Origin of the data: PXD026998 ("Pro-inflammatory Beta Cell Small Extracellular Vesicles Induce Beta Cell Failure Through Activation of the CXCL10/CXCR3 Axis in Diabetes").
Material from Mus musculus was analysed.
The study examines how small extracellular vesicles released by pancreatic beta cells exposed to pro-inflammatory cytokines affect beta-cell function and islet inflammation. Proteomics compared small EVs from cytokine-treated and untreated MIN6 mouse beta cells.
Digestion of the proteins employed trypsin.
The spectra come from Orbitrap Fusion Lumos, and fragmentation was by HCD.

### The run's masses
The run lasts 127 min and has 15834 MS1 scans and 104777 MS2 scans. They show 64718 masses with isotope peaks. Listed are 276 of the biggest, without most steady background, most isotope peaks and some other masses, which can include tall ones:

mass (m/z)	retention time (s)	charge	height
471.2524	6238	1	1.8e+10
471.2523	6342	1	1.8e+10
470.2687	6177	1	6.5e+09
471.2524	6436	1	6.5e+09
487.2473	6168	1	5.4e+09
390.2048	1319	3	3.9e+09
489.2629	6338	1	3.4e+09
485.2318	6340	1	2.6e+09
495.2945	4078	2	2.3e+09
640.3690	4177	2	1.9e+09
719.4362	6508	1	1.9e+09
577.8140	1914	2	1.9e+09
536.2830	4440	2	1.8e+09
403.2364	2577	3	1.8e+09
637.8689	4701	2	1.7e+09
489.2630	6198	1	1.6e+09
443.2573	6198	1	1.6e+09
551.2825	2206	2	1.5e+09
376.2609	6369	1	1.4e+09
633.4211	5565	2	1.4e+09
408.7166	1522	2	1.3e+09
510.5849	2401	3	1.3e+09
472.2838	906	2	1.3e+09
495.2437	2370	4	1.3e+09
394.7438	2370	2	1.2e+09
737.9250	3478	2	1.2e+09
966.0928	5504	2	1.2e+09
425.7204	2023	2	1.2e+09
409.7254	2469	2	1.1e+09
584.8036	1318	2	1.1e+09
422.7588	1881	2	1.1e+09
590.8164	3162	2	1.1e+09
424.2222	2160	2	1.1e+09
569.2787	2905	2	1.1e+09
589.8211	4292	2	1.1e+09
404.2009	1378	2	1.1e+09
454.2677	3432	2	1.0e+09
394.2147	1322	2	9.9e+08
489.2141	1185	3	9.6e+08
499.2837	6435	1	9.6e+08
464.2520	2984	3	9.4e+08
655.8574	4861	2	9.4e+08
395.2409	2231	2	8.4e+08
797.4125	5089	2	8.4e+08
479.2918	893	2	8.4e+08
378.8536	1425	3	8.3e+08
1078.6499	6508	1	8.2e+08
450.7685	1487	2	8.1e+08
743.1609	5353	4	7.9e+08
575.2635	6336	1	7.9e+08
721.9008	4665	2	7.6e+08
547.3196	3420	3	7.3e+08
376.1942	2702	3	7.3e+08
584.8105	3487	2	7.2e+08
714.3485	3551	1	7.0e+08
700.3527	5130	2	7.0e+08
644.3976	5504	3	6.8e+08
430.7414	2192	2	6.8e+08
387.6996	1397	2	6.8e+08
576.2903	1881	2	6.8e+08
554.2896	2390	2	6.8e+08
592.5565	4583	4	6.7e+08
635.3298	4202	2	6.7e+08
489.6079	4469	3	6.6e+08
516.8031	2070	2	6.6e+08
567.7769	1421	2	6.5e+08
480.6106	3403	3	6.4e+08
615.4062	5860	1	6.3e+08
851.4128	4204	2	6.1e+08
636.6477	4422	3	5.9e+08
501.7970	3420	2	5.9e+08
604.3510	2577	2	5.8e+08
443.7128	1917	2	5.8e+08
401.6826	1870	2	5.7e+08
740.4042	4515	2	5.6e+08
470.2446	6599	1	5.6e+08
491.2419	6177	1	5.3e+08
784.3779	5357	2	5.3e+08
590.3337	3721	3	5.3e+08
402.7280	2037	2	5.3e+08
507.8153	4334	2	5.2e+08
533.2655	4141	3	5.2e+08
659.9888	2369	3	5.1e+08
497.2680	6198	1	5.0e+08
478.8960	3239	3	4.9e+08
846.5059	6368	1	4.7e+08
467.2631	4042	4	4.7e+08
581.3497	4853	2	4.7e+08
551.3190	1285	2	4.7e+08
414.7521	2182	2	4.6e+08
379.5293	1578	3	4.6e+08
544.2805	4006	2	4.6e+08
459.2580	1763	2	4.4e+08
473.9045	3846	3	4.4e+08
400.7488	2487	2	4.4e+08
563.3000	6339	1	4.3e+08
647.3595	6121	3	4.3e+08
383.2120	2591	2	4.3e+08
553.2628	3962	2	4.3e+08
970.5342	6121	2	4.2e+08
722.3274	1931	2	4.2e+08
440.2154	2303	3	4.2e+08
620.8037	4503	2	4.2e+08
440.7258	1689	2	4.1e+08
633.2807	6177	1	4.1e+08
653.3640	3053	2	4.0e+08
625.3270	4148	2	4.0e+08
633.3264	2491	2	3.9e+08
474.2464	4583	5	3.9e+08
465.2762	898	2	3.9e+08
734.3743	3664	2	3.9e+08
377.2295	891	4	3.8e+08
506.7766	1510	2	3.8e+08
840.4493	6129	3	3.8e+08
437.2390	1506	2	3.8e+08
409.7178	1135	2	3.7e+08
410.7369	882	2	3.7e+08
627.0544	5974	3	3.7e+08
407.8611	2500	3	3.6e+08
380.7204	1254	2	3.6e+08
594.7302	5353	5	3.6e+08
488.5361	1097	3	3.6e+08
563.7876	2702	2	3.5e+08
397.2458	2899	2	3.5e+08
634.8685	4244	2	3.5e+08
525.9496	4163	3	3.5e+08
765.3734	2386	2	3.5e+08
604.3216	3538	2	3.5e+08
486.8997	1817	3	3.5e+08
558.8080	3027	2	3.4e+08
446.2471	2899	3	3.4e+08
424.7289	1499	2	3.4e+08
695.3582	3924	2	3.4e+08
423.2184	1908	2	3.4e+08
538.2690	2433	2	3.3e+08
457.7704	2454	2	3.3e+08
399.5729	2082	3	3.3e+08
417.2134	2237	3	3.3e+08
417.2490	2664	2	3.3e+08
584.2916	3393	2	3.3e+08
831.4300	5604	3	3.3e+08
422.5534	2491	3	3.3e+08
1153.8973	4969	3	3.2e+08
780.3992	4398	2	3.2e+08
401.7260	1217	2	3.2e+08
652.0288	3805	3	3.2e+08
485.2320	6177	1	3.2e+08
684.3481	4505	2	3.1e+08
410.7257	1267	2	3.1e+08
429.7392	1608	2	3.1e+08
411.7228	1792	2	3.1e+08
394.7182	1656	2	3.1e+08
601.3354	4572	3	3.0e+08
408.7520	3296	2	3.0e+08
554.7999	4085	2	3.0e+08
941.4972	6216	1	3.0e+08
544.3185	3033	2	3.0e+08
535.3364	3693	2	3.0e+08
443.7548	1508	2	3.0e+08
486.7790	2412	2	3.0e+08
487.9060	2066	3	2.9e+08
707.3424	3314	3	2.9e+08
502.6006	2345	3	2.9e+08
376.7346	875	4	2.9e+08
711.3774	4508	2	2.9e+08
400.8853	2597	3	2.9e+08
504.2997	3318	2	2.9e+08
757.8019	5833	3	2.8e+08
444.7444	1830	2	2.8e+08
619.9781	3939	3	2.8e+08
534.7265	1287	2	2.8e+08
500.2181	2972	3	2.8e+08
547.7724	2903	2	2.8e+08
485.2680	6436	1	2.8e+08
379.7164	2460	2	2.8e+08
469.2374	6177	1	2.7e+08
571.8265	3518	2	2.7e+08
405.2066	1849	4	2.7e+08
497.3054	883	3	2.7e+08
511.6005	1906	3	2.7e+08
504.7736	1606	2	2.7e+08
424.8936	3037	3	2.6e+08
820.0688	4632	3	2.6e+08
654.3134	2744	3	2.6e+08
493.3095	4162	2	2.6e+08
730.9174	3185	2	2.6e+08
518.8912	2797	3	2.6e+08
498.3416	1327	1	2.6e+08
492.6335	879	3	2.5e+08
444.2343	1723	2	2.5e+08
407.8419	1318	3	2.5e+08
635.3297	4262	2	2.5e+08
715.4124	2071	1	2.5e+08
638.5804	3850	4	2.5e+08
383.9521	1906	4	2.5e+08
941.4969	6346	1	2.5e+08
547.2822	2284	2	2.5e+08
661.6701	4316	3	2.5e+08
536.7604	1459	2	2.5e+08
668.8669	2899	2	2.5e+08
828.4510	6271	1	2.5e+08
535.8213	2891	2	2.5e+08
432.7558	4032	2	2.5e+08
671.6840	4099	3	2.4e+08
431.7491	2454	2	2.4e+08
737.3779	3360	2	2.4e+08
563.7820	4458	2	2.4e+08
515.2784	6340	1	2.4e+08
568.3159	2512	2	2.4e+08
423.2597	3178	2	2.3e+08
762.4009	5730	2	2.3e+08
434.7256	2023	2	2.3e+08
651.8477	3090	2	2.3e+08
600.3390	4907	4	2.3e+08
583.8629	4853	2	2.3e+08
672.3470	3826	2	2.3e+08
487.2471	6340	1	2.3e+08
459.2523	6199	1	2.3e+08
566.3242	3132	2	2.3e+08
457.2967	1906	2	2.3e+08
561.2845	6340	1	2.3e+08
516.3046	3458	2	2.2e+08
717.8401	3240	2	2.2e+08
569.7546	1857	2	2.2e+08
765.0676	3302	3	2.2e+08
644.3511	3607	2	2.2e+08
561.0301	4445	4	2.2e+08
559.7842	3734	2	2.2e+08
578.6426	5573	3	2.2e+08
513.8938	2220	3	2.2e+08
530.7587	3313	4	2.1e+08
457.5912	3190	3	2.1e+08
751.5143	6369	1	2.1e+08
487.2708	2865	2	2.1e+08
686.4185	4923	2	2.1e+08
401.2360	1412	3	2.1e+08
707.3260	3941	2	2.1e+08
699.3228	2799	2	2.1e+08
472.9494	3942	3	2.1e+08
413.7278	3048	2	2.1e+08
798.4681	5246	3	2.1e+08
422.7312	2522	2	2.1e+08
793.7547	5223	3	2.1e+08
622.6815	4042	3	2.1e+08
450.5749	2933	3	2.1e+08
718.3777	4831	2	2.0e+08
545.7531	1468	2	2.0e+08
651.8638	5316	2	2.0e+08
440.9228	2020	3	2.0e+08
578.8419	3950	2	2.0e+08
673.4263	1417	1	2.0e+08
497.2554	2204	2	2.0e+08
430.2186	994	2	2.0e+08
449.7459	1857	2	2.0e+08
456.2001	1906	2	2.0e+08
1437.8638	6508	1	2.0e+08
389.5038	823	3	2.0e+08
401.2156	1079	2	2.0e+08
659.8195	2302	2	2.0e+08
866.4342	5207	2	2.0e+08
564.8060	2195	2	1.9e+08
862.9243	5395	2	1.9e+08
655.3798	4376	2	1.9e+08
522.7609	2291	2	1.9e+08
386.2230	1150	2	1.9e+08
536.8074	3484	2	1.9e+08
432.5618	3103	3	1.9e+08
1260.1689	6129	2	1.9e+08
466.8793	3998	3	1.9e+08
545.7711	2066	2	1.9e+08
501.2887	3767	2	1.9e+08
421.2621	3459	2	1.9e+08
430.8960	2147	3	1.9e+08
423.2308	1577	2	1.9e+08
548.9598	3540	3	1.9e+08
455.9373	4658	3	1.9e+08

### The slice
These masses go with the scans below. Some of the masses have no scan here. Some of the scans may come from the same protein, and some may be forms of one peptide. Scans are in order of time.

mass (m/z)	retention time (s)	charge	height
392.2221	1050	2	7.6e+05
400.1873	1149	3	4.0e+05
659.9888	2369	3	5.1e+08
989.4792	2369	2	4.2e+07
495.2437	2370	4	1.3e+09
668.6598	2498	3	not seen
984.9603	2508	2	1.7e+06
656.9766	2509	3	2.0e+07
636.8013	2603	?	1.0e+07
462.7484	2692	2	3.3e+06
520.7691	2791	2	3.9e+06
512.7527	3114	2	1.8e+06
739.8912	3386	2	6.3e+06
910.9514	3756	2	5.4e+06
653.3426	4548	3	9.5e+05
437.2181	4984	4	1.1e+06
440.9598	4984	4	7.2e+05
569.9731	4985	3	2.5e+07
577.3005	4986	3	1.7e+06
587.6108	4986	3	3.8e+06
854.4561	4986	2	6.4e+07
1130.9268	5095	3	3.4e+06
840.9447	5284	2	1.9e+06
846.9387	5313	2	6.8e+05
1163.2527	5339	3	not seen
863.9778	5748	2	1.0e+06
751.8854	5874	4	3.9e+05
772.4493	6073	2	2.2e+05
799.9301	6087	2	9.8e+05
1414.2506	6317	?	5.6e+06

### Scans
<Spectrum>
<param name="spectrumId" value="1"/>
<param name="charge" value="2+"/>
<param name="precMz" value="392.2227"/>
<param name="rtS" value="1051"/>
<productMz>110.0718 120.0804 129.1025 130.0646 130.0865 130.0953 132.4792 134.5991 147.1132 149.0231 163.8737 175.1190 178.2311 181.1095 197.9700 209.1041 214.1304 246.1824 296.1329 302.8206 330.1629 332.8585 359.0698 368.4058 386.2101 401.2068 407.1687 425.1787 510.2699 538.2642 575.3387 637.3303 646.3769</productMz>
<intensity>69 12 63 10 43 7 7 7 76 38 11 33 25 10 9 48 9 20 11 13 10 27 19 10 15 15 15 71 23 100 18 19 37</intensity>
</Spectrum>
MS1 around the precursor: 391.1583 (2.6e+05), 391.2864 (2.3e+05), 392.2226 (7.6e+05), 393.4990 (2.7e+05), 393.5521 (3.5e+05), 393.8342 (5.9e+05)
Leading candidate: HASEIVK
ID confidence: 0.99
Matched peaks:
110.0718,immonium H
129.1025,y1-H2O
130.0865,y1-NH3
147.1132,y1
181.1095,a2
209.1041,b2
246.1824,y2
296.1329,b3
401.2068,ASEI internal
407.1687,b4-H2O
425.1787,b4
510.2699,a5
538.2642,b5
575.3387,y5
637.3303,b6
646.3769,y6

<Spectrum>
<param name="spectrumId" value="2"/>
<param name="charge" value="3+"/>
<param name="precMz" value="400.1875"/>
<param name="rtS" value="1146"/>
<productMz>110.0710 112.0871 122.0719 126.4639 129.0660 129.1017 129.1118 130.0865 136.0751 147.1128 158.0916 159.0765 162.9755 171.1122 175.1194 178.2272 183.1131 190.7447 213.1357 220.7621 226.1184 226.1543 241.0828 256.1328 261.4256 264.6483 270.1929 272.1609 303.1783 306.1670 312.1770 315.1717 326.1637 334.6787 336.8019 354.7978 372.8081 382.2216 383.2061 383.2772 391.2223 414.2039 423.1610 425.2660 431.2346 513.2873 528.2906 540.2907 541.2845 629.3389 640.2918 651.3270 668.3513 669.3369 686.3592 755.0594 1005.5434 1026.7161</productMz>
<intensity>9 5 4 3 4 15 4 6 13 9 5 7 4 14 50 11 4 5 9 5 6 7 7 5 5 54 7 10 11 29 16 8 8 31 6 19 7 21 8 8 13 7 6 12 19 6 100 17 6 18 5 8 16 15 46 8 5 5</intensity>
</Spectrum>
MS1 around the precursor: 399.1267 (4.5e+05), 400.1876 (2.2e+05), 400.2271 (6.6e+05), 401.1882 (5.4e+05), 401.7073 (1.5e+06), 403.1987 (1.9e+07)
Leading candidate: QENSAEDLHR
ID confidence: 0.99
Matched peaks:
110.0710,immonium H
112.0871,immonium R-NH3
158.0916,y1-NH3
175.1194,y1
213.1357,y3++
241.0828,b2-NH3
312.1770,y2
326.1637,y5-H2O++
414.2039,y7++
425.2660,y3
540.2907,y4
651.3270,y5-H2O
669.3369,y5
Likely also present: LGTPQQR (2+), giving b2 171.1122, b3 272.1609, y2 303.1783, y3 431.2346, y4 528.2906, y5 629.3389, y6 686.3592

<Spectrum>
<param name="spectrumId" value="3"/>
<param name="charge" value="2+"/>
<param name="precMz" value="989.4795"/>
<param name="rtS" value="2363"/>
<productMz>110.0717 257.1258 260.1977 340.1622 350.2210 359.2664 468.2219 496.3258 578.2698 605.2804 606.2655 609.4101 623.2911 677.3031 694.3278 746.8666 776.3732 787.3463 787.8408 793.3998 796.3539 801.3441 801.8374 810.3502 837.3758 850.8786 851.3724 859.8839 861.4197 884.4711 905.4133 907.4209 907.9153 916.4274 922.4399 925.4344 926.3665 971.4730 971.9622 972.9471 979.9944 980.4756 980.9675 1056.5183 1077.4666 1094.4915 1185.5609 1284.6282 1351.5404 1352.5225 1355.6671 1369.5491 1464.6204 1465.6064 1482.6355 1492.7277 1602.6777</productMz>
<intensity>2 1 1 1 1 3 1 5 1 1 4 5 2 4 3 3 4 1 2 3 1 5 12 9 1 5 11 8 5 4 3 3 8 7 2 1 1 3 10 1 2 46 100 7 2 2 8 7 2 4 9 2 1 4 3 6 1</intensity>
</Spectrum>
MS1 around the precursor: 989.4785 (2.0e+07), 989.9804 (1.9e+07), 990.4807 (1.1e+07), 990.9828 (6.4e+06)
Leading candidate: QQTQHAVEGDC[Carbamidomethyl]DIHVLK
ID confidence: 0.99
Matched peaks:
110.0717,immonium H
257.1258,b2
260.1977,y2
340.1622,b3-H2O
350.2210,IHV internal
359.2664,y3
468.2219,b4-H2O
496.3258,y4
605.2804,b5-H2O
606.2655,b5-NH3
609.4101,y5
623.2911,b5
677.3031,b6-NH3
694.3278,b6
746.8666,y13++
776.3732,b7-NH3
793.3998,b7
801.3441,b14-H2O++
801.8374,b14-NH3++
810.3502,b14++
850.8786,b15-H2O++
851.3724,b15-NH3++
859.8839,b15++
861.4197,y15++
884.4711,y7
905.4133,b8-NH3
907.4209,b16-H2O++
907.9153,b16-NH3++
916.4274,b16++
922.4399,b8
980.4756,precursor-H2O++
980.9675,precursor-NH3++
1056.5183,y9
1077.4666,b10-NH3
1094.4915,b10
1185.5609,y10
1284.6282,y11
1351.5404,b12-H2O
1352.5225,b12-NH3
1355.6671,y12
1369.5491,b12
1464.6204,b13-H2O
1465.6064,b13-NH3
1482.6355,b13
1492.7277,y13
1602.6777,b14-NH3

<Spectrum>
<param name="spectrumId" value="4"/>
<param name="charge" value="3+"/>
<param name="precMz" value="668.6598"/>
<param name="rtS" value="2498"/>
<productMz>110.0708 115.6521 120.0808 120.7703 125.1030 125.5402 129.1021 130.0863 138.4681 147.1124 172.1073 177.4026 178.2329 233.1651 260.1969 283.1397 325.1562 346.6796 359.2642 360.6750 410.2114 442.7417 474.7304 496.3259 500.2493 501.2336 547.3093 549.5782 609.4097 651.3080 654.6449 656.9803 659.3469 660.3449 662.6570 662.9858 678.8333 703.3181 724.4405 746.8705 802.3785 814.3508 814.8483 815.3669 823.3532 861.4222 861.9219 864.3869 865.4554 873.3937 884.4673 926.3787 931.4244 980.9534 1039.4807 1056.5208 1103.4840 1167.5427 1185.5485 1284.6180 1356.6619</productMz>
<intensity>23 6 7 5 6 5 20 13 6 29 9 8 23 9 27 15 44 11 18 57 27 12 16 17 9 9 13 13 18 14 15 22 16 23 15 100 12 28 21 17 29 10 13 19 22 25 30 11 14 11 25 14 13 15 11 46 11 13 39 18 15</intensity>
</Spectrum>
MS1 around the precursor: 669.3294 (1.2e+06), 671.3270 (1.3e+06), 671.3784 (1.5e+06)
Relative to scan 3, the neutral mass is about 26.01 Da heavier. Recurring here: scan 3's y4, y5, y7, y9, y10, y11, y13++ and y15++. Shifted by that mass, divided by the ion's charge: scan 3's b2 to 283.1397, b14++ to 823.3532.
Leading candidate: [Delta:H(2)C(2)]-QQTQHAVEGDC[Carbamidomethyl]DIHVLK
ID confidence: 0.60
Other candidates: something unlisted - 0.40
Matched peaks:
110.0708,immonium H
129.1021,y1-H2O
130.0863,y1-NH3
147.1124,y1
260.1969,y2
283.1397,b2
325.1562,b5++
359.2642,y3
360.6750,b6++
410.2114,b7++
442.7417,y7++
474.7304,b8++
496.3259,y4
500.2493,y8++
609.4097,y5
662.6570,precursor-H2O+++
662.9858,precursor-NH3+++
703.3181,b6-NH3
724.4405,y6
746.8705,y13++
802.3785,b7-NH3
814.3508,b14-H2O++
814.8483,b14-NH3++
823.3532,b14++
861.4222,y15++
861.9219,y15++ isotope
864.3869,b15-NH3++
884.4673,y7
931.4244,b8-NH3
1039.4807,y9-NH3
1056.5208,y9
1103.4840,b10-NH3
1167.5427,y10-H2O
1185.5485,y10
1284.6180,y11

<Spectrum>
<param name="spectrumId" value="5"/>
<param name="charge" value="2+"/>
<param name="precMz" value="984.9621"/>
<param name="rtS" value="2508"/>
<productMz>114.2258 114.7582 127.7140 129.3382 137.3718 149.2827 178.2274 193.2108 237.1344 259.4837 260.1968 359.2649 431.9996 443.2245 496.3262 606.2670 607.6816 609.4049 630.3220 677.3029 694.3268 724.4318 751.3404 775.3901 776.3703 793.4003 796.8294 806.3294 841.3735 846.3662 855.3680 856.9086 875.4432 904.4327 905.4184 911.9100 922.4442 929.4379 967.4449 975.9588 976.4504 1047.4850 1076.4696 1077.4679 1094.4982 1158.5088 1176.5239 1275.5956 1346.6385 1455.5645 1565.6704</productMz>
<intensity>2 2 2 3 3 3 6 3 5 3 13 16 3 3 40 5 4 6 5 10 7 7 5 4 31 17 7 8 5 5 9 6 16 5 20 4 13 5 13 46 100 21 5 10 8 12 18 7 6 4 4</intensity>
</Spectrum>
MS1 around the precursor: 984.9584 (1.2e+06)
Against scan 3, this peptide measures about 9.03 Da lighter. The peaks in common include that scan's b6, b7, b8, b10, y2, y3, y4 and y5. Shifted by that mass, divided by the ion's charge: scan 3's b15++ to 855.3680, b16++ to 911.9100, y7 to 875.4432, y9 to 1047.4850, y10 to 1176.5239.
Leading candidate: QQTQHAVEGDC[Trioxidation]DIHVLK
ID confidence: 0.90
Matched peaks:
237.1344,HV internal
260.1968,y2
359.2649,y3
496.3262,y4
606.2670,b5-NH3
609.4049,y5
677.3029,b6-NH3
694.3268,b6
724.4318,y6
775.3901,b7-H2O
776.3703,b7-NH3
793.4003,b7
796.8294,b14-H2O++
846.3662,b15-H2O++
855.3680,b15++
856.9086,y15++
875.4432,y7
904.4327,b8-H2O
905.4184,b8-NH3
911.9100,b16++
922.4442,b8
975.9588,precursor-H2O++
976.4504,precursor-NH3++
1047.4850,y9
1076.4696,b10-H2O
1077.4679,b10-NH3
1094.4982,b10
1158.5088,y10-H2O
1176.5239,y10
1275.5956,y11
1346.6385,y12
1455.5645,b13-H2O

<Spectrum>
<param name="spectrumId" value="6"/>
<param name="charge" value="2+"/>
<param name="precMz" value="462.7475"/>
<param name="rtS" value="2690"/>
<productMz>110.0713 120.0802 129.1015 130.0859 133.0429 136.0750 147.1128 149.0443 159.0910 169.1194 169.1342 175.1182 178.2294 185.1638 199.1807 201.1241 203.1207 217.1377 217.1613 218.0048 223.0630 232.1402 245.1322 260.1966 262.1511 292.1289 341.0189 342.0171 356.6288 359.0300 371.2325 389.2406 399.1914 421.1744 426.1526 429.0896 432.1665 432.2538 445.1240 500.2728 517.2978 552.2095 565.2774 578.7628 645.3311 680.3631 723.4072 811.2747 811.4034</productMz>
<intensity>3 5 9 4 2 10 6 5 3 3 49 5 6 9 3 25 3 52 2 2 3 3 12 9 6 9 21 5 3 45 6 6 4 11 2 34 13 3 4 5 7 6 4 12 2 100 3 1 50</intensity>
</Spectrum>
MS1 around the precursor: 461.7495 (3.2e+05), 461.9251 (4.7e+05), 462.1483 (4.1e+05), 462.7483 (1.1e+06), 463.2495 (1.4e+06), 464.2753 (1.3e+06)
Leading candidate: LMYQELK
ID confidence: 0.99
Matched peaks:
129.1015,y1-H2O
130.0859,y1-NH3
136.0750,immonium Y
147.1128,y1
217.1377,a2
245.1322,b2
260.1966,y2
292.1289,YQ internal
371.2325,y3-H2O
389.2406,y3
421.1744,YQE internal
500.2728,y4-NH3
517.2978,y4
552.2095,MYQE internal
680.3631,y5
811.4034,y6

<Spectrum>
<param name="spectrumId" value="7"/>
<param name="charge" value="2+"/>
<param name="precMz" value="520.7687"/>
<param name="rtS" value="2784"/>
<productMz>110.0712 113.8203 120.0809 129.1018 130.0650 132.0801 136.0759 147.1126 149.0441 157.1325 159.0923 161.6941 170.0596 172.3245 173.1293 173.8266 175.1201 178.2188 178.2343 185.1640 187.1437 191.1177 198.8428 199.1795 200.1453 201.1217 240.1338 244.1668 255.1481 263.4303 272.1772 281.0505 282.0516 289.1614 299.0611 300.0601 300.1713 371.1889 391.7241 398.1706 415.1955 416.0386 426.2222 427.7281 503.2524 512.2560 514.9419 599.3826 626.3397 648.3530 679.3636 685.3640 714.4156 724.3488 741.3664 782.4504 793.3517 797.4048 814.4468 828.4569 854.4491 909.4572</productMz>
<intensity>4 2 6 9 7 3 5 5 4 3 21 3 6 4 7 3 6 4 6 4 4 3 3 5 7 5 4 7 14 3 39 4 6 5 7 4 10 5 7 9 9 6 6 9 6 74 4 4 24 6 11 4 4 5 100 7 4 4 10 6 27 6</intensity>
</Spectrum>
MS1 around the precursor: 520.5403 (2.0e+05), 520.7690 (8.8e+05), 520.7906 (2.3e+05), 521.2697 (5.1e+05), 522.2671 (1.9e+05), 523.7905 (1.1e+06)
Leading candidate: WLDLSHNR
ID confidence: 0.99
Matched peaks:
110.0712,immonium H
159.0923,immonium W
175.1201,y1
272.1772,a2
289.1614,y2
300.1713,b2
371.1889,y6++
415.1955,b3
426.2222,y3
427.7281,y7++
512.2560,precursor-NH3++
626.3397,y5
741.3664,y6
854.4491,y7

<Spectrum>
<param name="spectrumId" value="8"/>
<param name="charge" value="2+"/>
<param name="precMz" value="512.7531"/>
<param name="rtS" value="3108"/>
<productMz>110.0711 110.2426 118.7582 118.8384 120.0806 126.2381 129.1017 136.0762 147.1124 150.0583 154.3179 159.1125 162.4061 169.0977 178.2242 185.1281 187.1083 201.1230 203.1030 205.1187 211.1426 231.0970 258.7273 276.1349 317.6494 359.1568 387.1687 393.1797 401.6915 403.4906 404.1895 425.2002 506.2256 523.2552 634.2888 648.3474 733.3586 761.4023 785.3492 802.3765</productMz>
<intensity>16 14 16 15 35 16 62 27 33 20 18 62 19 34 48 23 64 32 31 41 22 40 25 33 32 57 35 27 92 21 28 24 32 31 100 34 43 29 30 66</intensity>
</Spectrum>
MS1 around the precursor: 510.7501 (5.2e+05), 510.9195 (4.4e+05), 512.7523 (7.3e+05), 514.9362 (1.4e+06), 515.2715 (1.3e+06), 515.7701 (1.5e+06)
Leading candidate: TEQFQVSVS
ID confidence: 0.99
Matched peaks:
120.0806,immonium F
187.1083,y2-H2O
203.1030,a2
205.1187,y2
231.0970,b2
359.1568,b3
506.2256,b4
634.2888,b5
648.3474,y6-H2O
733.3586,b6
802.3765,b7-H2O

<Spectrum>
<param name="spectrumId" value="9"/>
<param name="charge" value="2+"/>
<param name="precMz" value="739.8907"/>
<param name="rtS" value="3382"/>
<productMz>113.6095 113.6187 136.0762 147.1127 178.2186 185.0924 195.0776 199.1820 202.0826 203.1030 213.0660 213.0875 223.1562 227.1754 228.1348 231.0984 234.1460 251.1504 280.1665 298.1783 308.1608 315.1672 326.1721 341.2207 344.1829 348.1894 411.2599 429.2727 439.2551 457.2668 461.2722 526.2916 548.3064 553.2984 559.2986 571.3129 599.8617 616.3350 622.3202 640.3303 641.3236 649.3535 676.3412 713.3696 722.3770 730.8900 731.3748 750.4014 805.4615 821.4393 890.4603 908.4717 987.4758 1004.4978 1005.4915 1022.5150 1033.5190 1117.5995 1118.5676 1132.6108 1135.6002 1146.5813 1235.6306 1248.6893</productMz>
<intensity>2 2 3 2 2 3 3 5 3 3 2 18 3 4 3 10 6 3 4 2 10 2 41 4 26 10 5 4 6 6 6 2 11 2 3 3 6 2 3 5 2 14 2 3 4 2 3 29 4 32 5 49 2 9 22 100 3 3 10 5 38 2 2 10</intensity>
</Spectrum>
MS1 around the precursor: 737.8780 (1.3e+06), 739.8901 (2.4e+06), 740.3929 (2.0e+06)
Leading candidate: ETLLNSATTSLNSK
ID confidence: 0.99
Matched peaks:
147.1127,y1
199.1820,LL-CO internal
202.0826,NS internal
203.1030,a2
213.0875,b2-H2O
227.1754,LL internal
228.1348,LN internal
231.0984,b2
234.1460,y2
315.1672,LNS internal
326.1721,b3-H2O
341.2207,LLN internal
344.1829,b3
348.1894,y3
429.2727,a4
439.2551,b4-H2O
457.2668,b4
461.2722,y4
548.3064,y5
553.2984,b5-H2O
559.2986,y11-H2O++
571.3129,b5
616.3350,y12-NH3++
640.3303,b6-H2O
649.3535,y6
730.8900,precursor-H2O++
731.3748,precursor-NH3++
750.4014,y7
821.4393,y8
890.4603,y9-H2O
908.4717,y9
1004.4978,y10-H2O
1005.4915,y10-NH3
1022.5150,y10
1118.5676,y11-NH3
1135.6002,y11
1248.6893,y12

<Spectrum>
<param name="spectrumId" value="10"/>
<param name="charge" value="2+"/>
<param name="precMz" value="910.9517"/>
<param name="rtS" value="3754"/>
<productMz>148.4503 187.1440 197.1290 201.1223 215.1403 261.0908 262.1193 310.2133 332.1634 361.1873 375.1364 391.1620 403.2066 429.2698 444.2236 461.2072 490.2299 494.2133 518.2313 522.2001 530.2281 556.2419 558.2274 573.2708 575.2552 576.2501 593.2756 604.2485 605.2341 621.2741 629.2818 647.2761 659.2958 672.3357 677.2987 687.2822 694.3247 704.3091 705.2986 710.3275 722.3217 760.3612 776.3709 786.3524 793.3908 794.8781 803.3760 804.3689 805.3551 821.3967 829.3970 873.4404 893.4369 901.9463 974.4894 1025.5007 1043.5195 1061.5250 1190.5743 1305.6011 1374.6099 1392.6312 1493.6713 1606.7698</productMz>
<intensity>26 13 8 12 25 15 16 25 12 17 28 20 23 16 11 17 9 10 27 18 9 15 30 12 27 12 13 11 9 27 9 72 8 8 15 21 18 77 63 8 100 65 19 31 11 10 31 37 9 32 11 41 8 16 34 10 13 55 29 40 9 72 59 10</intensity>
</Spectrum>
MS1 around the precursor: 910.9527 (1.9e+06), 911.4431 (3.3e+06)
Leading candidate: LTLTSDESTLIEDGNGR
ID confidence: 0.99
Matched peaks:
187.1440,a2
197.1290,b2-H2O
215.1403,b2
310.2133,b3-H2O
403.2066,y4
429.2698,b4
518.2313,y5
647.2761,y6
760.3612,b7
794.8781,y15-H2O++
829.3970,b8-H2O
873.4404,y8
901.9463,precursor-H2O++
974.4894,y9
1043.5195,b10-H2O
1061.5250,b10
1190.5743,y11
1305.6011,y12
1374.6099,y13-H2O
1392.6312,y13
1493.6713,y14
1606.7698,y15

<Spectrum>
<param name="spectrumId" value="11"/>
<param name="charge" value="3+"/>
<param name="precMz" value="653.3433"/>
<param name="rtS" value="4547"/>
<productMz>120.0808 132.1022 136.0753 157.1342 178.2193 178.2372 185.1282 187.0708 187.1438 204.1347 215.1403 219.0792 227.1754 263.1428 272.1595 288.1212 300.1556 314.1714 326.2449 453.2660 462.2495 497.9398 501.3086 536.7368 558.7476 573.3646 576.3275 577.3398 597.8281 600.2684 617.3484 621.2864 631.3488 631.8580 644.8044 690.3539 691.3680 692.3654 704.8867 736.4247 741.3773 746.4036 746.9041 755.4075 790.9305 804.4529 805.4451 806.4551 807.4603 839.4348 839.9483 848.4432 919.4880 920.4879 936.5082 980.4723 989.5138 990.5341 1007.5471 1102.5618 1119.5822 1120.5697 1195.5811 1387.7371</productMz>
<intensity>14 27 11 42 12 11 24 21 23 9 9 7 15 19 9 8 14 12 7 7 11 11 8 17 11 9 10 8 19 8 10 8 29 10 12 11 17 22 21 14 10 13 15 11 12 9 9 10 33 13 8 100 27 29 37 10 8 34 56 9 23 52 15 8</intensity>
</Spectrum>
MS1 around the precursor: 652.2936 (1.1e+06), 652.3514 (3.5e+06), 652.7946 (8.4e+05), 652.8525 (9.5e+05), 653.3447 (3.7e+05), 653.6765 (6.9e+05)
Leading candidate: TIGTKPVAHIDQFTADML
ID confidence: 0.99
Matched peaks:
120.0808,immonium F
132.1022,y1
187.1438,a2
215.1403,b2
263.1428,y2
272.1595,b3
288.1212,TAD internal
453.2660,b9++
501.3086,b5
631.3488,b12++
704.8867,b13++
746.4036,b14-H2O++
746.9041,b14-NH3++
755.4075,b14++
790.9305,b15++
839.4348,b16-H2O++
848.4432,b16++

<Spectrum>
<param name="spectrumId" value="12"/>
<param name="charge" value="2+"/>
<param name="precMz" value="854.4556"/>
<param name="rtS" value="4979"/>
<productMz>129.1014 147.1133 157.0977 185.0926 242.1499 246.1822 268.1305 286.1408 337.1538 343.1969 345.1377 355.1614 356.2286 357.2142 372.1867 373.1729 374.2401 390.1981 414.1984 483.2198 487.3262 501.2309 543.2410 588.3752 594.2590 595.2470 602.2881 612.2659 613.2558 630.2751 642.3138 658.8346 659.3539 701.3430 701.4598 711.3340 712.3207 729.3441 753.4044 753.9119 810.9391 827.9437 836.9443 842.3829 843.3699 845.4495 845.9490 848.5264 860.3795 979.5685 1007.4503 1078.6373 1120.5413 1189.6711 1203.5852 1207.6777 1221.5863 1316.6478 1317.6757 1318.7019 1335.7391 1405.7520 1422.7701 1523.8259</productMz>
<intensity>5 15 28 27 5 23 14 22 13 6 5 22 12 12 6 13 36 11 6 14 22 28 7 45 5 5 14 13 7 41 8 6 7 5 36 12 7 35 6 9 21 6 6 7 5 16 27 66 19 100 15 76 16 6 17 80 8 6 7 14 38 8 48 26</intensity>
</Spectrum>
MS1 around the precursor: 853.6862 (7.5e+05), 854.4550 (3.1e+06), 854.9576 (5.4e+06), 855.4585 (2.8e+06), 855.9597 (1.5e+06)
Leading candidate: SPTSQEVMFLTIQVK
ID confidence: 0.99
Matched peaks:
129.1014,y1-H2O
147.1133,y1
157.0977,a2
185.0926,b2
242.1499,IQ internal
246.1822,y2
268.1305,b3-H2O
286.1408,b3
343.1969,TIQ internal
355.1614,b4-H2O
356.2286,y3-H2O
357.2142,y3-NH3
373.1729,b4
374.2401,y3
414.1984,PTSQ internal
483.2198,b5-H2O
487.3262,y4
501.2309,b5
543.2410,PTSQE internal
588.3752,y5
612.2659,b6-H2O
630.2751,b6
642.3138,PTSQEV internal
701.4598,y6
711.3340,b7-H2O
712.3207,b7-NH3
729.3441,b7
753.4044,y13-H2O++
753.9119,y13-H2O++ isotope
810.9391,y14++
845.4495,precursor-H2O++
845.9490,precursor-NH3++
848.5264,y7
860.3795,b8
979.5685,y8
1007.4503,b9
1078.6373,y9
1120.5413,b10
1189.6711,y10-H2O
1203.5852,b11-H2O
1207.6777,y10
1221.5863,b11
1318.7019,y11-NH3
1335.7391,y11
1405.7520,y12-NH3
1422.7701,y12
1523.8259,y13

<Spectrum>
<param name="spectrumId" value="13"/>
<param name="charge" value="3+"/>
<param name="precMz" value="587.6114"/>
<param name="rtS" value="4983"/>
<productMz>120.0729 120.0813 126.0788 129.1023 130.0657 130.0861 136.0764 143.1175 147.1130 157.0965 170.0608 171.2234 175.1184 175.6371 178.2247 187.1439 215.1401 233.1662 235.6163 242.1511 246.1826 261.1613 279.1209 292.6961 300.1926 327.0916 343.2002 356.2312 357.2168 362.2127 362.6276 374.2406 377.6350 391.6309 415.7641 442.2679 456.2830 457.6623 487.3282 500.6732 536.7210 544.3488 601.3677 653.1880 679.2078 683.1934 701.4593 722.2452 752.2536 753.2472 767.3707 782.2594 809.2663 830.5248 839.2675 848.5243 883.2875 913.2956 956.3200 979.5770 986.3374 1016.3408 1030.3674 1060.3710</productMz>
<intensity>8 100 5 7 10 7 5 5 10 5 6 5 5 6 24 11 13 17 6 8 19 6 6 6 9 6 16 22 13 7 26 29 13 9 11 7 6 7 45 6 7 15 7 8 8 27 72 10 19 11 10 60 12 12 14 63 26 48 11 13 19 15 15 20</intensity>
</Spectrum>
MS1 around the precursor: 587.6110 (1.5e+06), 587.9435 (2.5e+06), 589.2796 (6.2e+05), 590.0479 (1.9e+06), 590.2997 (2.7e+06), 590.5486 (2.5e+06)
Relative to scan 12, the neutral mass is about 52.92 Da heavier. The peaks in common include scan 12's y1, y2, y3, y4, y6, y7 and y8. Shifted by that mass: that scan's b6 to 683.1934, b7 to 782.2594, b8 to 913.2956, b9 to 1060.3710.
Leading candidate: SPTSQEVMFLTIQVK with an iron(III) ion in place of three protons (+52.911 Da) (unlocalised)
ID confidence: 0.90
Matched peaks:
120.0813,immonium F
129.1023,y1-H2O
130.0861,y1-NH3
147.1130,y1
157.0965,a2
187.1439,LT-CO internal
215.1401,LT internal
233.1662,FL-CO internal
242.1511,IQ internal
246.1826,y2
261.1613,FL internal
343.2002,TIQ internal
356.2312,y3-H2O
357.2168,y3-NH3
374.2406,y3
415.7641,y7-H2O++
442.2679,TIQV internal
456.2830,LTIQ internal
487.3282,y4
683.1934,b6
701.4593,y6
782.2594,b7
830.5248,y7-H2O
848.5243,y7
913.2956,b8
979.5770,y8
1060.3710,b9

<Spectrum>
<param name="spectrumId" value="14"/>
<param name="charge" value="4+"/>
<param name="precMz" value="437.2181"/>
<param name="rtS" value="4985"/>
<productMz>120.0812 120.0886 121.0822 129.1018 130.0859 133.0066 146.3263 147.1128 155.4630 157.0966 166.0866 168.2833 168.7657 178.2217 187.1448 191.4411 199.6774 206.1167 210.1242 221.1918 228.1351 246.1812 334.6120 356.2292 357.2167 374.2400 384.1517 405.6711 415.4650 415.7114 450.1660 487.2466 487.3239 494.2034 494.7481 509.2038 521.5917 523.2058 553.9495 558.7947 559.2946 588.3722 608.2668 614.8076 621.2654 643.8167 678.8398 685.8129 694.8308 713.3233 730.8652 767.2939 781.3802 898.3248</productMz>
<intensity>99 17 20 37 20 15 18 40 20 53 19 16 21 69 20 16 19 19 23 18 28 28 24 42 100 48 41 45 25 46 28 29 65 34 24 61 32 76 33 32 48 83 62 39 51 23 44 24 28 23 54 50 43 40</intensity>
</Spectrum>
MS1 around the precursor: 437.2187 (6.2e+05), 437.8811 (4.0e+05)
Relative to scan 12, this peptide measures about 37.95 Da heavier. Shared peaks include that scan's y1, y2, y3, y4 and y5. Shifted by that mass: that scan's b7 to 767.2939, b8 to 898.3248.
Leading candidate: SPTSQEVMFLTIQVK plus a calcium ion in place of two protons (+37.947 Da), site not determined
ID confidence: 0.90
Matched peaks:
120.0812,immonium F
129.1018,y1-H2O
130.0859,y1-NH3
147.1128,y1
157.0966,a2
246.1812,y2
356.2292,y3-H2O
357.2167,y3-NH3
374.2400,y3
487.3239,y4
588.3722,y5
614.8076,y10-NH3++
730.8652,y12++
767.2939,b7
781.3802,y13++
898.3248,b8

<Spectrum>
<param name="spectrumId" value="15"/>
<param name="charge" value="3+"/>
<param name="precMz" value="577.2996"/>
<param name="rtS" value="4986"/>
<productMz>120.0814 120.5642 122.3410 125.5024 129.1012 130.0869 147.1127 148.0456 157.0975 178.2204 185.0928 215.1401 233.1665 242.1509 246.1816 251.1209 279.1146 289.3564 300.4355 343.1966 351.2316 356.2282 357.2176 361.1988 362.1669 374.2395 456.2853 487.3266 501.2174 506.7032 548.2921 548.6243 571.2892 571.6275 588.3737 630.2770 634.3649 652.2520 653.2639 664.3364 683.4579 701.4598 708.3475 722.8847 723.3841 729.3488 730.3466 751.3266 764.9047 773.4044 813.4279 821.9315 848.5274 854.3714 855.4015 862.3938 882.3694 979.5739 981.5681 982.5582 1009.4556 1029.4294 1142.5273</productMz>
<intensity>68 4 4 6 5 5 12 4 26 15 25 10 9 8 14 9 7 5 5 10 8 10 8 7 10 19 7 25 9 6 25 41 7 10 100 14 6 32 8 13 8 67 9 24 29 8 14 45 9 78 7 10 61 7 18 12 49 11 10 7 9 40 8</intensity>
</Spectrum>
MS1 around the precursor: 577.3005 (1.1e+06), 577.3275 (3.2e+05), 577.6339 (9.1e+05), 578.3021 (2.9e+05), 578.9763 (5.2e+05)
Relative to scan 12, this peptide measures about 21.98 Da heavier. The peaks in common include scan 12's y1, y2, y3, y4, y5, y6, y7 and y8. Moved by the same mass: scan 12's b6 to 652.2520, b7 to 751.3266, b8 to 882.3694, b9 to 1029.4294, b10 to 1142.5273.
Leading candidate: SPTSQEVMFLTIQVK plus a sodium ion in place of a proton (+21.982 Da), site not determined
ID confidence: 0.90
Matched peaks:
120.0814,immonium F
129.1012,y1-H2O
130.0869,y1-NH3
147.1127,y1
157.0975,a2
185.0928,b2
215.1401,LT internal
242.1509,IQ internal
246.1816,y2
343.1966,TIQ internal
351.2316,y6++
356.2282,y3-H2O
357.2176,y3-NH3
374.2395,y3
456.2853,LTIQ internal
487.3266,y4
548.2921,y14+++
548.6243,y14+++ isotope
571.2892,precursor-H2O+++
571.6275,precursor-NH3+++
588.3737,y5
652.2520,b6
683.4579,y6-H2O
701.4598,y6
722.8847,y12++
723.3841,y12++ isotope
751.3266,b7
773.4044,y13++
813.4279,y14-NH3++
821.9315,y14++
848.5274,y7
854.3714,a8
882.3694,b8
979.5739,y8
1029.4294,b9
1142.5273,b10

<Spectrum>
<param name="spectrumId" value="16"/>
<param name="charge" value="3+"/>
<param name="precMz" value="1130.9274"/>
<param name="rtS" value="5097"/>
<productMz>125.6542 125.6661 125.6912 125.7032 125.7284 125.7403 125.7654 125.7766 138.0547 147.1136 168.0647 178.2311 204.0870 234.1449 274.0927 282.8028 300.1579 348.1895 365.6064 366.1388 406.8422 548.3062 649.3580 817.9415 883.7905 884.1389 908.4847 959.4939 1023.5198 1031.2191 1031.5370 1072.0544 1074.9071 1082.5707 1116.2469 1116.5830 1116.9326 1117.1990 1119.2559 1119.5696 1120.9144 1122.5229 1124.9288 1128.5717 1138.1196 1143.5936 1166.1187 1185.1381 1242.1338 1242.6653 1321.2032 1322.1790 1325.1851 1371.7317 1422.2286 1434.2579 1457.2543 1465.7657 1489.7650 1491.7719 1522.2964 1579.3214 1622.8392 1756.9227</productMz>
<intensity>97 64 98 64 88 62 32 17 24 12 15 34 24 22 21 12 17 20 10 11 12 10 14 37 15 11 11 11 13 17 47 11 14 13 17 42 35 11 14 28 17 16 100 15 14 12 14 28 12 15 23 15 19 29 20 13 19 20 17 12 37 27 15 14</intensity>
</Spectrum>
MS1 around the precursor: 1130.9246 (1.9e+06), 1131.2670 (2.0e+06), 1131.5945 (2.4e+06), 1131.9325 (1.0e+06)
Compared with scan 9, the neutral mass is about 1911.99 Da heavier. Recurring here: that scan's y1, y2, y3, y5, y6 and y9.
Leading candidate: GLEILTDMSRPVQ[Deamidated]LSDRETLLNSATTSLNSK
ID confidence: 0.85
Other candidates: something unlisted - 0.15
Matched peaks:
147.1136,y1
234.1449,y2
300.1579,b3
348.1895,y3
548.3062,y5
649.3580,y6
817.9415,y15++
908.4847,y9
1031.5370,y19-NH3++
1072.0544,b19++
1116.5830,b10
1119.5696,b20-H2O++
1124.9288,precursor-H2O+++
1128.5717,b20++
1138.1196,y21++
1185.1381,b21++
1242.1338,b22++
1321.2032,b24++
1325.1851,y24++
1371.7317,b25++
1422.2286,b26++
1457.2543,b27-NH3++
1465.7657,b27++
1489.7650,y27++
1522.2964,b28++
1579.3214,b29++
1622.8392,b30++
1756.9227,b16

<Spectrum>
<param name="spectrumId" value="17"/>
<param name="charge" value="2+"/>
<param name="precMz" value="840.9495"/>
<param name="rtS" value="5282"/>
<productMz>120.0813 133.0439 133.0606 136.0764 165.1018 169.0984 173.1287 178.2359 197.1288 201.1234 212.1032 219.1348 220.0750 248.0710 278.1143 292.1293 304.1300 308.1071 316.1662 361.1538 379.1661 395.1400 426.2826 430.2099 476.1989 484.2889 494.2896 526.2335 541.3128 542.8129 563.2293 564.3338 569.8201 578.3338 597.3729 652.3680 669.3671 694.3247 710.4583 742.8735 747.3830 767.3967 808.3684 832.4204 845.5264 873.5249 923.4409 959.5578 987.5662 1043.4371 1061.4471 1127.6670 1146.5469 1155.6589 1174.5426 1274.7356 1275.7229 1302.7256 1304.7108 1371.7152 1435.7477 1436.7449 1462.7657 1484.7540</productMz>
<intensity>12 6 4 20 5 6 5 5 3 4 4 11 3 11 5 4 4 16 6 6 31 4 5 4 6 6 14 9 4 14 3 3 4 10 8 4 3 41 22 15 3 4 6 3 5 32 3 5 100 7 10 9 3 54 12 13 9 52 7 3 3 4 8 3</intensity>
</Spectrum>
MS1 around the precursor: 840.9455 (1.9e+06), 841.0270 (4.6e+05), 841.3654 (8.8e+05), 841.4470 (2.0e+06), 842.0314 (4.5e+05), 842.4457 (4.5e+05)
Leading candidate: VRVELLYNPAFC[Carbamidomethyl]SL
ID confidence: 0.99
Matched peaks:
120.0813,immonium F
133.0439,immonium C(cam)
136.0764,immonium Y
169.0984,PA internal
201.1234,y2-H2O
212.1032,NP internal
219.1348,y2
220.0750,C[Carbamidomethyl]S-CO internal
248.0710,C[Carbamidomethyl]S internal
278.1143,YN internal
308.1071,FC[Carbamidomethyl] internal
316.1662,PAF internal
361.1538,y3-H2O
379.1661,y3
395.1400,FC[Carbamidomethyl]S internal
430.2099,NPAF internal
476.1989,PAFC[Carbamidomethyl] internal
484.2889,b4
494.2896,b8++
526.2335,y4
542.8129,b9++
563.2293,PAFC[Carbamidomethyl]S internal
569.8201,b10-NH3++
578.3338,b10++
597.3729,b5
694.3247,y6
710.4583,b6
808.3684,y7
845.5264,a7
873.5249,b7
987.5662,b8
1127.6670,a10
1155.6589,b10
1274.7356,a11
1302.7256,b11
1462.7657,b12

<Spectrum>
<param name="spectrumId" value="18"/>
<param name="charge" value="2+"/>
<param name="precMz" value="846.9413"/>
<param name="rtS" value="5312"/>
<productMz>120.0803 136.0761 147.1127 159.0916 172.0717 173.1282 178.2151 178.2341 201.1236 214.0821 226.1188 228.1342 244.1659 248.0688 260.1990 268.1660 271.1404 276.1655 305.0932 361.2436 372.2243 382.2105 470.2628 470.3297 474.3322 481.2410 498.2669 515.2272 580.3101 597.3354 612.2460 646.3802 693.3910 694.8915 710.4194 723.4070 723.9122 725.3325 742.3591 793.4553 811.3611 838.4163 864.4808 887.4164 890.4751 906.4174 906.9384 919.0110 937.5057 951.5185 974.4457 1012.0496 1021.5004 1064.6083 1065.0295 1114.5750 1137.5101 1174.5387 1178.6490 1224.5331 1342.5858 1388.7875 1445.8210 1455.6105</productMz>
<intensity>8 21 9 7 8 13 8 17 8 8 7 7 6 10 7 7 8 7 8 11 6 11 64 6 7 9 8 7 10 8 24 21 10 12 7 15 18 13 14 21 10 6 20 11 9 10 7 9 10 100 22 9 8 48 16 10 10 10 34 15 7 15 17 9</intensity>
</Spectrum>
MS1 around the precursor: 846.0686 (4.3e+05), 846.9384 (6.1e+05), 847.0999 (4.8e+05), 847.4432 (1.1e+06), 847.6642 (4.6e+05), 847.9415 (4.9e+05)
Leading candidate: SC[Carbamidomethyl]GPLNLSAFGDLTIK
ID confidence: 0.99
Matched peaks:
120.0803,immonium F
147.1127,y1
173.1282,LS-CO internal
201.1236,LS internal
228.1342,LN internal
248.0688,b2
260.1990,y2
268.1660,GPL internal
305.0932,b3
361.2436,y3
382.2105,GPLN internal
474.3322,y4
515.2272,b5
612.2460,b6-NH3
646.3802,y6
694.8915,y13++
723.4070,y14++
723.9122,y14++ isotope
725.3325,b7-NH3
742.3591,b7
793.4553,y7
838.4163,precursor-NH3++
864.4808,y8
951.5185,y9
1064.6083,y10
1178.6490,y11
1388.7875,y13
1445.8210,y14

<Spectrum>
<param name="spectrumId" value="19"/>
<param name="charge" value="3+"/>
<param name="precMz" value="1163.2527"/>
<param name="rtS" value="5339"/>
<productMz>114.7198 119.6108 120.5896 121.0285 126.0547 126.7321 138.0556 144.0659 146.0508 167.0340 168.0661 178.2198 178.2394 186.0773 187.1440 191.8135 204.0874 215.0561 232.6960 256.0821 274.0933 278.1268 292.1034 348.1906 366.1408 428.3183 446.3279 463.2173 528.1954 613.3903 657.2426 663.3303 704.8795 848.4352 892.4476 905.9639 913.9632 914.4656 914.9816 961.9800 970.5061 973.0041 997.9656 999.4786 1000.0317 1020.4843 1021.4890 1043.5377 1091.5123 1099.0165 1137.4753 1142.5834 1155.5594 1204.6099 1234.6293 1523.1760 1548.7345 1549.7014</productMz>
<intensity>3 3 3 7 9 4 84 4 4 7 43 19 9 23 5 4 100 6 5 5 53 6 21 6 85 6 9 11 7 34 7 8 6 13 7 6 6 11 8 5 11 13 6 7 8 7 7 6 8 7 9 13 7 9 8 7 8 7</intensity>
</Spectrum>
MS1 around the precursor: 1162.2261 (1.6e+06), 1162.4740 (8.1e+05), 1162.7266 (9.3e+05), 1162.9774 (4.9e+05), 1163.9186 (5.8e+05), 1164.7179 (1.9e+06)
Leading candidate: TIGTKPVAHIDQFTADMLGSAELAEEVSLN[Deamidated]GSGK
ID confidence: 0.80
Other candidates: something unlisted - 0.20
Matched peaks:
187.1440,a2
348.1906,y4
463.2173,y5
663.3303,y7
704.8795,b13++
848.4352,b16++
913.9632,b17++
914.4656,b17++ isotope
961.9800,b18-NH3++
970.5061,b18++
1020.4843,y10
1021.4890,y10 isotope
1091.5123,y11
1142.5834,b22++
1204.6099,y12
1234.6293,b24++
1548.7345,y16

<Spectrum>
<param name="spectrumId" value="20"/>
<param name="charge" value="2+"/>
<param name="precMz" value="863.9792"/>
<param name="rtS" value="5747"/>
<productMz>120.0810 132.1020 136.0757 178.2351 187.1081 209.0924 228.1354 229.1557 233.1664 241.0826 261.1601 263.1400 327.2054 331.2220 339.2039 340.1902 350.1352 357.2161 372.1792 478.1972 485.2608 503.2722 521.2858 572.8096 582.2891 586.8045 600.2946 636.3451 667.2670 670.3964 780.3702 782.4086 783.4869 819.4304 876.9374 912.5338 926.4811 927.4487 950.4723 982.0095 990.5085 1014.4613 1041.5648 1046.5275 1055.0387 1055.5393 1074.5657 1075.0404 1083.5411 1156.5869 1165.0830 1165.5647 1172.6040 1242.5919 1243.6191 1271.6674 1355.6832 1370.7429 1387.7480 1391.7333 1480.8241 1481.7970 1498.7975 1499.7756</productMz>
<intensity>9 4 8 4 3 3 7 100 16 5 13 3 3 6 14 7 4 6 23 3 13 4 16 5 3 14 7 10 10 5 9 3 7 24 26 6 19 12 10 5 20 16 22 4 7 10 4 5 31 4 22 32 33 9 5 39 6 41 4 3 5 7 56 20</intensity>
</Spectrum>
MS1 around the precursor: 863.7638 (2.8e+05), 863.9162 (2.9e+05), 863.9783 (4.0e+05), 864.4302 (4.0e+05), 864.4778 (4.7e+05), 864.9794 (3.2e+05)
Leading candidate: KGGISNILEEMVVQPL
ID confidence: 0.99
Matched peaks:
132.1020,y1
228.1354,NI internal
229.1557,y2
327.2054,VVQ internal
339.2039,b4-NH3
340.1902,y3-NH3
357.2161,y3
372.1792,LEE internal
485.2608,ILEE internal
521.2858,b10++
586.8045,b11++
636.3451,b12++
670.3964,b7
783.4869,b8
912.5338,b9
926.4811,y8-H2O
927.4487,y8-NH3
1041.5648,b10
1172.6040,b11
1271.6674,b12
1370.7429,b13
1481.7970,b14-NH3
1498.7975,b14

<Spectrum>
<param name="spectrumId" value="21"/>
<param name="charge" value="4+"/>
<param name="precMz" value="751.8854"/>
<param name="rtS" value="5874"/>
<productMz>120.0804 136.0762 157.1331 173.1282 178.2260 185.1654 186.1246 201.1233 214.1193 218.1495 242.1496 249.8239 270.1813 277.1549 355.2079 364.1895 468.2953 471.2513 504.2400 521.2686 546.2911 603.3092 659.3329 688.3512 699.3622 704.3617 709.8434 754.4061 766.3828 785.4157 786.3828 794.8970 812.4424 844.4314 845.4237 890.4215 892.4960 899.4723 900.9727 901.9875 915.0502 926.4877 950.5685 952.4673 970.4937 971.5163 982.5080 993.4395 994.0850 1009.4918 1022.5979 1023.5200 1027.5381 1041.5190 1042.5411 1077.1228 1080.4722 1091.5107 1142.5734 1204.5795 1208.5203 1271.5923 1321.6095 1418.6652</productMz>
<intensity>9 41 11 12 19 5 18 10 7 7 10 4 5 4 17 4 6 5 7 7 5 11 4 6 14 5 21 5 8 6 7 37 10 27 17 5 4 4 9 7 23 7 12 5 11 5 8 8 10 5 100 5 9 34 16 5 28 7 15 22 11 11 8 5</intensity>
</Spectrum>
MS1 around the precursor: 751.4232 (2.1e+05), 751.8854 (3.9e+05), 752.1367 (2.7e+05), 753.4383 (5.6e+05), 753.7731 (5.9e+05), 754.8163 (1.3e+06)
Leading candidate: AIGALQEASEAYLVGLFEDTNLC[Carbamidomethyl]AIHAK
ID confidence: 0.99
Matched peaks:
120.0804,immonium F
136.0762,immonium Y
157.1331,a2
201.1233,y2-NH3
218.1495,y2
242.1496,b3
270.1813,LVG internal
277.1549,YL internal
355.2079,y3
468.2953,y4
699.3622,y6
709.8434,y12++
754.4061,b8
766.3828,y13++
786.3828,y14-NH3++
794.8970,y14++
812.4424,y7
844.4314,y15++
900.9727,y16++
926.4877,y8
952.4673,b10-H2O
970.4937,b10
982.5080,y17++
1009.4918,y18-NH3++
1023.5200,b11-H2O
1027.5381,y9
1041.5190,b11
1142.5734,y10
1204.5795,b12
1271.5923,y11
1418.6652,y12

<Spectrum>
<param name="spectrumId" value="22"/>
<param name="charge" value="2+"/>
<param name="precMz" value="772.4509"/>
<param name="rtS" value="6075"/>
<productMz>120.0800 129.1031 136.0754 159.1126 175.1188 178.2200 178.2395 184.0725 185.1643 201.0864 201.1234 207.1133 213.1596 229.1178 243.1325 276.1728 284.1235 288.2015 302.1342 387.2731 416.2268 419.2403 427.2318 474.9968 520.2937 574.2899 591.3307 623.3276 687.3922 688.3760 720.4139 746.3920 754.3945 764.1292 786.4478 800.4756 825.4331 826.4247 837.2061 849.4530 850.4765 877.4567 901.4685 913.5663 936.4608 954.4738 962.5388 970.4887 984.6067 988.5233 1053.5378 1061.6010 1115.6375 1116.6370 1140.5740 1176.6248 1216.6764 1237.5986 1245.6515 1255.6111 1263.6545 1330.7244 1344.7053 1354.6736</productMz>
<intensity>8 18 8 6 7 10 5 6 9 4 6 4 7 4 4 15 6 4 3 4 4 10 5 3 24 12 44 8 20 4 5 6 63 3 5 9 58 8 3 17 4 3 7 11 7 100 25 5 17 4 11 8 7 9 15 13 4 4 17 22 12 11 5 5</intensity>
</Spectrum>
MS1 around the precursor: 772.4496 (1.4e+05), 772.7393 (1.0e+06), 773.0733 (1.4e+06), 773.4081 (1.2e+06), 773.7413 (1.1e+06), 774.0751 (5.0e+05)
Leading candidate: IVNTMALIWNVLR isolated at M+1
ID confidence: 0.60
Other candidates: IVNTMALLWNVLR isolated at M+1 - 0.30
Leucine and isoleucine cannot be told apart here.
Matched peaks (first sequence):
175.1188,y1
185.1643,a2
213.1596,b2
288.2015,y2
387.2731,y3
687.3922,y5
800.4756,y6
913.5663,y7
984.6067,y8
1115.6375,y9
1116.6370,y9 isotope
1216.6764,y10
1330.7244,y11

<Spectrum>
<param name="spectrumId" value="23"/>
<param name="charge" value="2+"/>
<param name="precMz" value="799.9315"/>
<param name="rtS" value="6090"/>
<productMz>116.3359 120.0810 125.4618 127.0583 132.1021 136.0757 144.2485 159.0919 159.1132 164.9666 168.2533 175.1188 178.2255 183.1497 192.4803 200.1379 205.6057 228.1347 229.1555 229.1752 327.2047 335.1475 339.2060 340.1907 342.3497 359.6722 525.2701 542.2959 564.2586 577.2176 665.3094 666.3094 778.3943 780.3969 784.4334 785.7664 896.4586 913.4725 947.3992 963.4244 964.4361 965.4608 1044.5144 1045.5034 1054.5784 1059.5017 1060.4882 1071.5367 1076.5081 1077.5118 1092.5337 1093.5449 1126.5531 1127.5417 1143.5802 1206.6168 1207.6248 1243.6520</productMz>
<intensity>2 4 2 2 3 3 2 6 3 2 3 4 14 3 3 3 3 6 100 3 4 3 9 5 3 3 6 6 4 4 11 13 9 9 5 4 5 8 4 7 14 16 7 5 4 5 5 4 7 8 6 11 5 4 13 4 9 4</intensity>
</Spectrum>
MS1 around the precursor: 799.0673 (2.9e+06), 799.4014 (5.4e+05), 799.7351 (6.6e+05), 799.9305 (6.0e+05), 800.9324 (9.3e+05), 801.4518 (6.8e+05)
Relative to scan 20, this peptide measures about 128.10 Da lighter. Shared peaks include scan 20's y1 and y2. Shifted by that mass: that scan's b7 to 542.2959 (b6 here), b9 to 784.4334 (b8 here), b10 to 913.4725 (b9 here), b11 to 1044.5144 (b10 here), b12 to 1143.5802 (b11 here).
Leading candidate: GGISNILEEMVVQPL
ID confidence: 0.99
Matched peaks:
132.1021,y1
200.1379,a3
228.1347,b3
229.1555,y2
327.2047,VVQ internal
339.2060,y3-H2O
340.1907,y3-NH3
525.2701,b6-NH3
542.2959,b6
784.4334,b8
896.4586,b9-NH3
913.4725,b9
1044.5144,b10
1126.5531,b11-NH3
1143.5802,b11

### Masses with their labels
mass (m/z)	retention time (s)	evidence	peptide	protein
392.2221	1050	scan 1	HASEIVK	Dop1b
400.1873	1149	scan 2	QENSAEDLHR	Dop1b
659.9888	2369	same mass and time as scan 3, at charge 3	QQTQHAVEGDC[Carbamidomethyl]DIHVLK	-
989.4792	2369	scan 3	QQTQHAVEGDC[Carbamidomethyl]DIHVLK	-
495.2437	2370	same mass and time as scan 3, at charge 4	QQTQHAVEGDC[Carbamidomethyl]DIHVLK	-
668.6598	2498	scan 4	[Delta:H(2)C(2)]-QQTQHAVEGDC[Carbamidomethyl]DIHVLK (uncertain)	-
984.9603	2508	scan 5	QQTQHAVEGDC[Trioxidation]DIHVLK	-
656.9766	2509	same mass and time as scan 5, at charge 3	QQTQHAVEGDC[Trioxidation]DIHVLK	-
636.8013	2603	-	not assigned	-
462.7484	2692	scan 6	LMYQELK	Pld3
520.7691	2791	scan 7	WLDLSHNR	-
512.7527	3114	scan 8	TEQFQVSVS	-
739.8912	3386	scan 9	ETLLNSATTSLNSK	Cct4
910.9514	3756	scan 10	LTLTSDESTLIEDGNGR	Serinc1
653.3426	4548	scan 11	TIGTKPVAHIDQFTADML	Cct4
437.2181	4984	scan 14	SPTSQEVMFLTIQVK + a calcium ion in place of two protons (+37.947 Da) (site open)	-
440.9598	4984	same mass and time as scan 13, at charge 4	SPTSQEVMFLTIQVK with an iron(III) ion in place of three protons (+52.911 Da) (unlocalised)	-
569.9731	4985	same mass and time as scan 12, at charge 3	SPTSQEVMFLTIQVK	-
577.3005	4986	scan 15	SPTSQEVMFLTIQVK with a sodium ion in place of a proton (+21.982 Da); the site is not settled	-
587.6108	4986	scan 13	SPTSQEVMFLTIQVK with an iron(III) ion in place of three protons (+52.911 Da) (unlocalised)	-
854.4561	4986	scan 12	SPTSQEVMFLTIQVK	-
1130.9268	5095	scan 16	GLEILTDMSRPVQ[Deamidated]LSDRETLLNSATTSLNSK	Cct4
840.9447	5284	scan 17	VRVELLYNPAFC[Carbamidomethyl]SL	-
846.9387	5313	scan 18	SC[Carbamidomethyl]GPLNLSAFGDLTIK	Mvb12a
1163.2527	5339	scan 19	TIGTKPVAHIDQFTADMLGSAELAEEVSLN[Deamidated]GSGK (uncertain)	Cct4, if the peptide is right
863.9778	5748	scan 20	KGGISNILEEMVVQPL	Cct4
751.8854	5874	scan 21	AIGALQEASEAYLVGLFEDTNLC[Carbamidomethyl]AIHAK	H3-3a (or a close relative)
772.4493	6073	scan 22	IVNTMALIWNVLR isolated at M+1 (I or L uncertain)	Dop1b
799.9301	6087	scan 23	GGISNILEEMVVQPL	Cct4
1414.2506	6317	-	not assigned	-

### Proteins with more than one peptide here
- Scans 1, 2 and 22: 3 peptides of Protein DOP1B (Dop1b, Q3UHQ6). These scans cover residues 424-430, 1016-1025 and 1626-1638 of its 2295 residues.
- Scans 9, 11, 16, 20 and 23: 5 peptides of T-complex protein 1 subunit delta (Cct4, P80315). These scans cover residues 144-174, 339-356 and 497-512 of its 539 residues. Scan 19 may belong here too.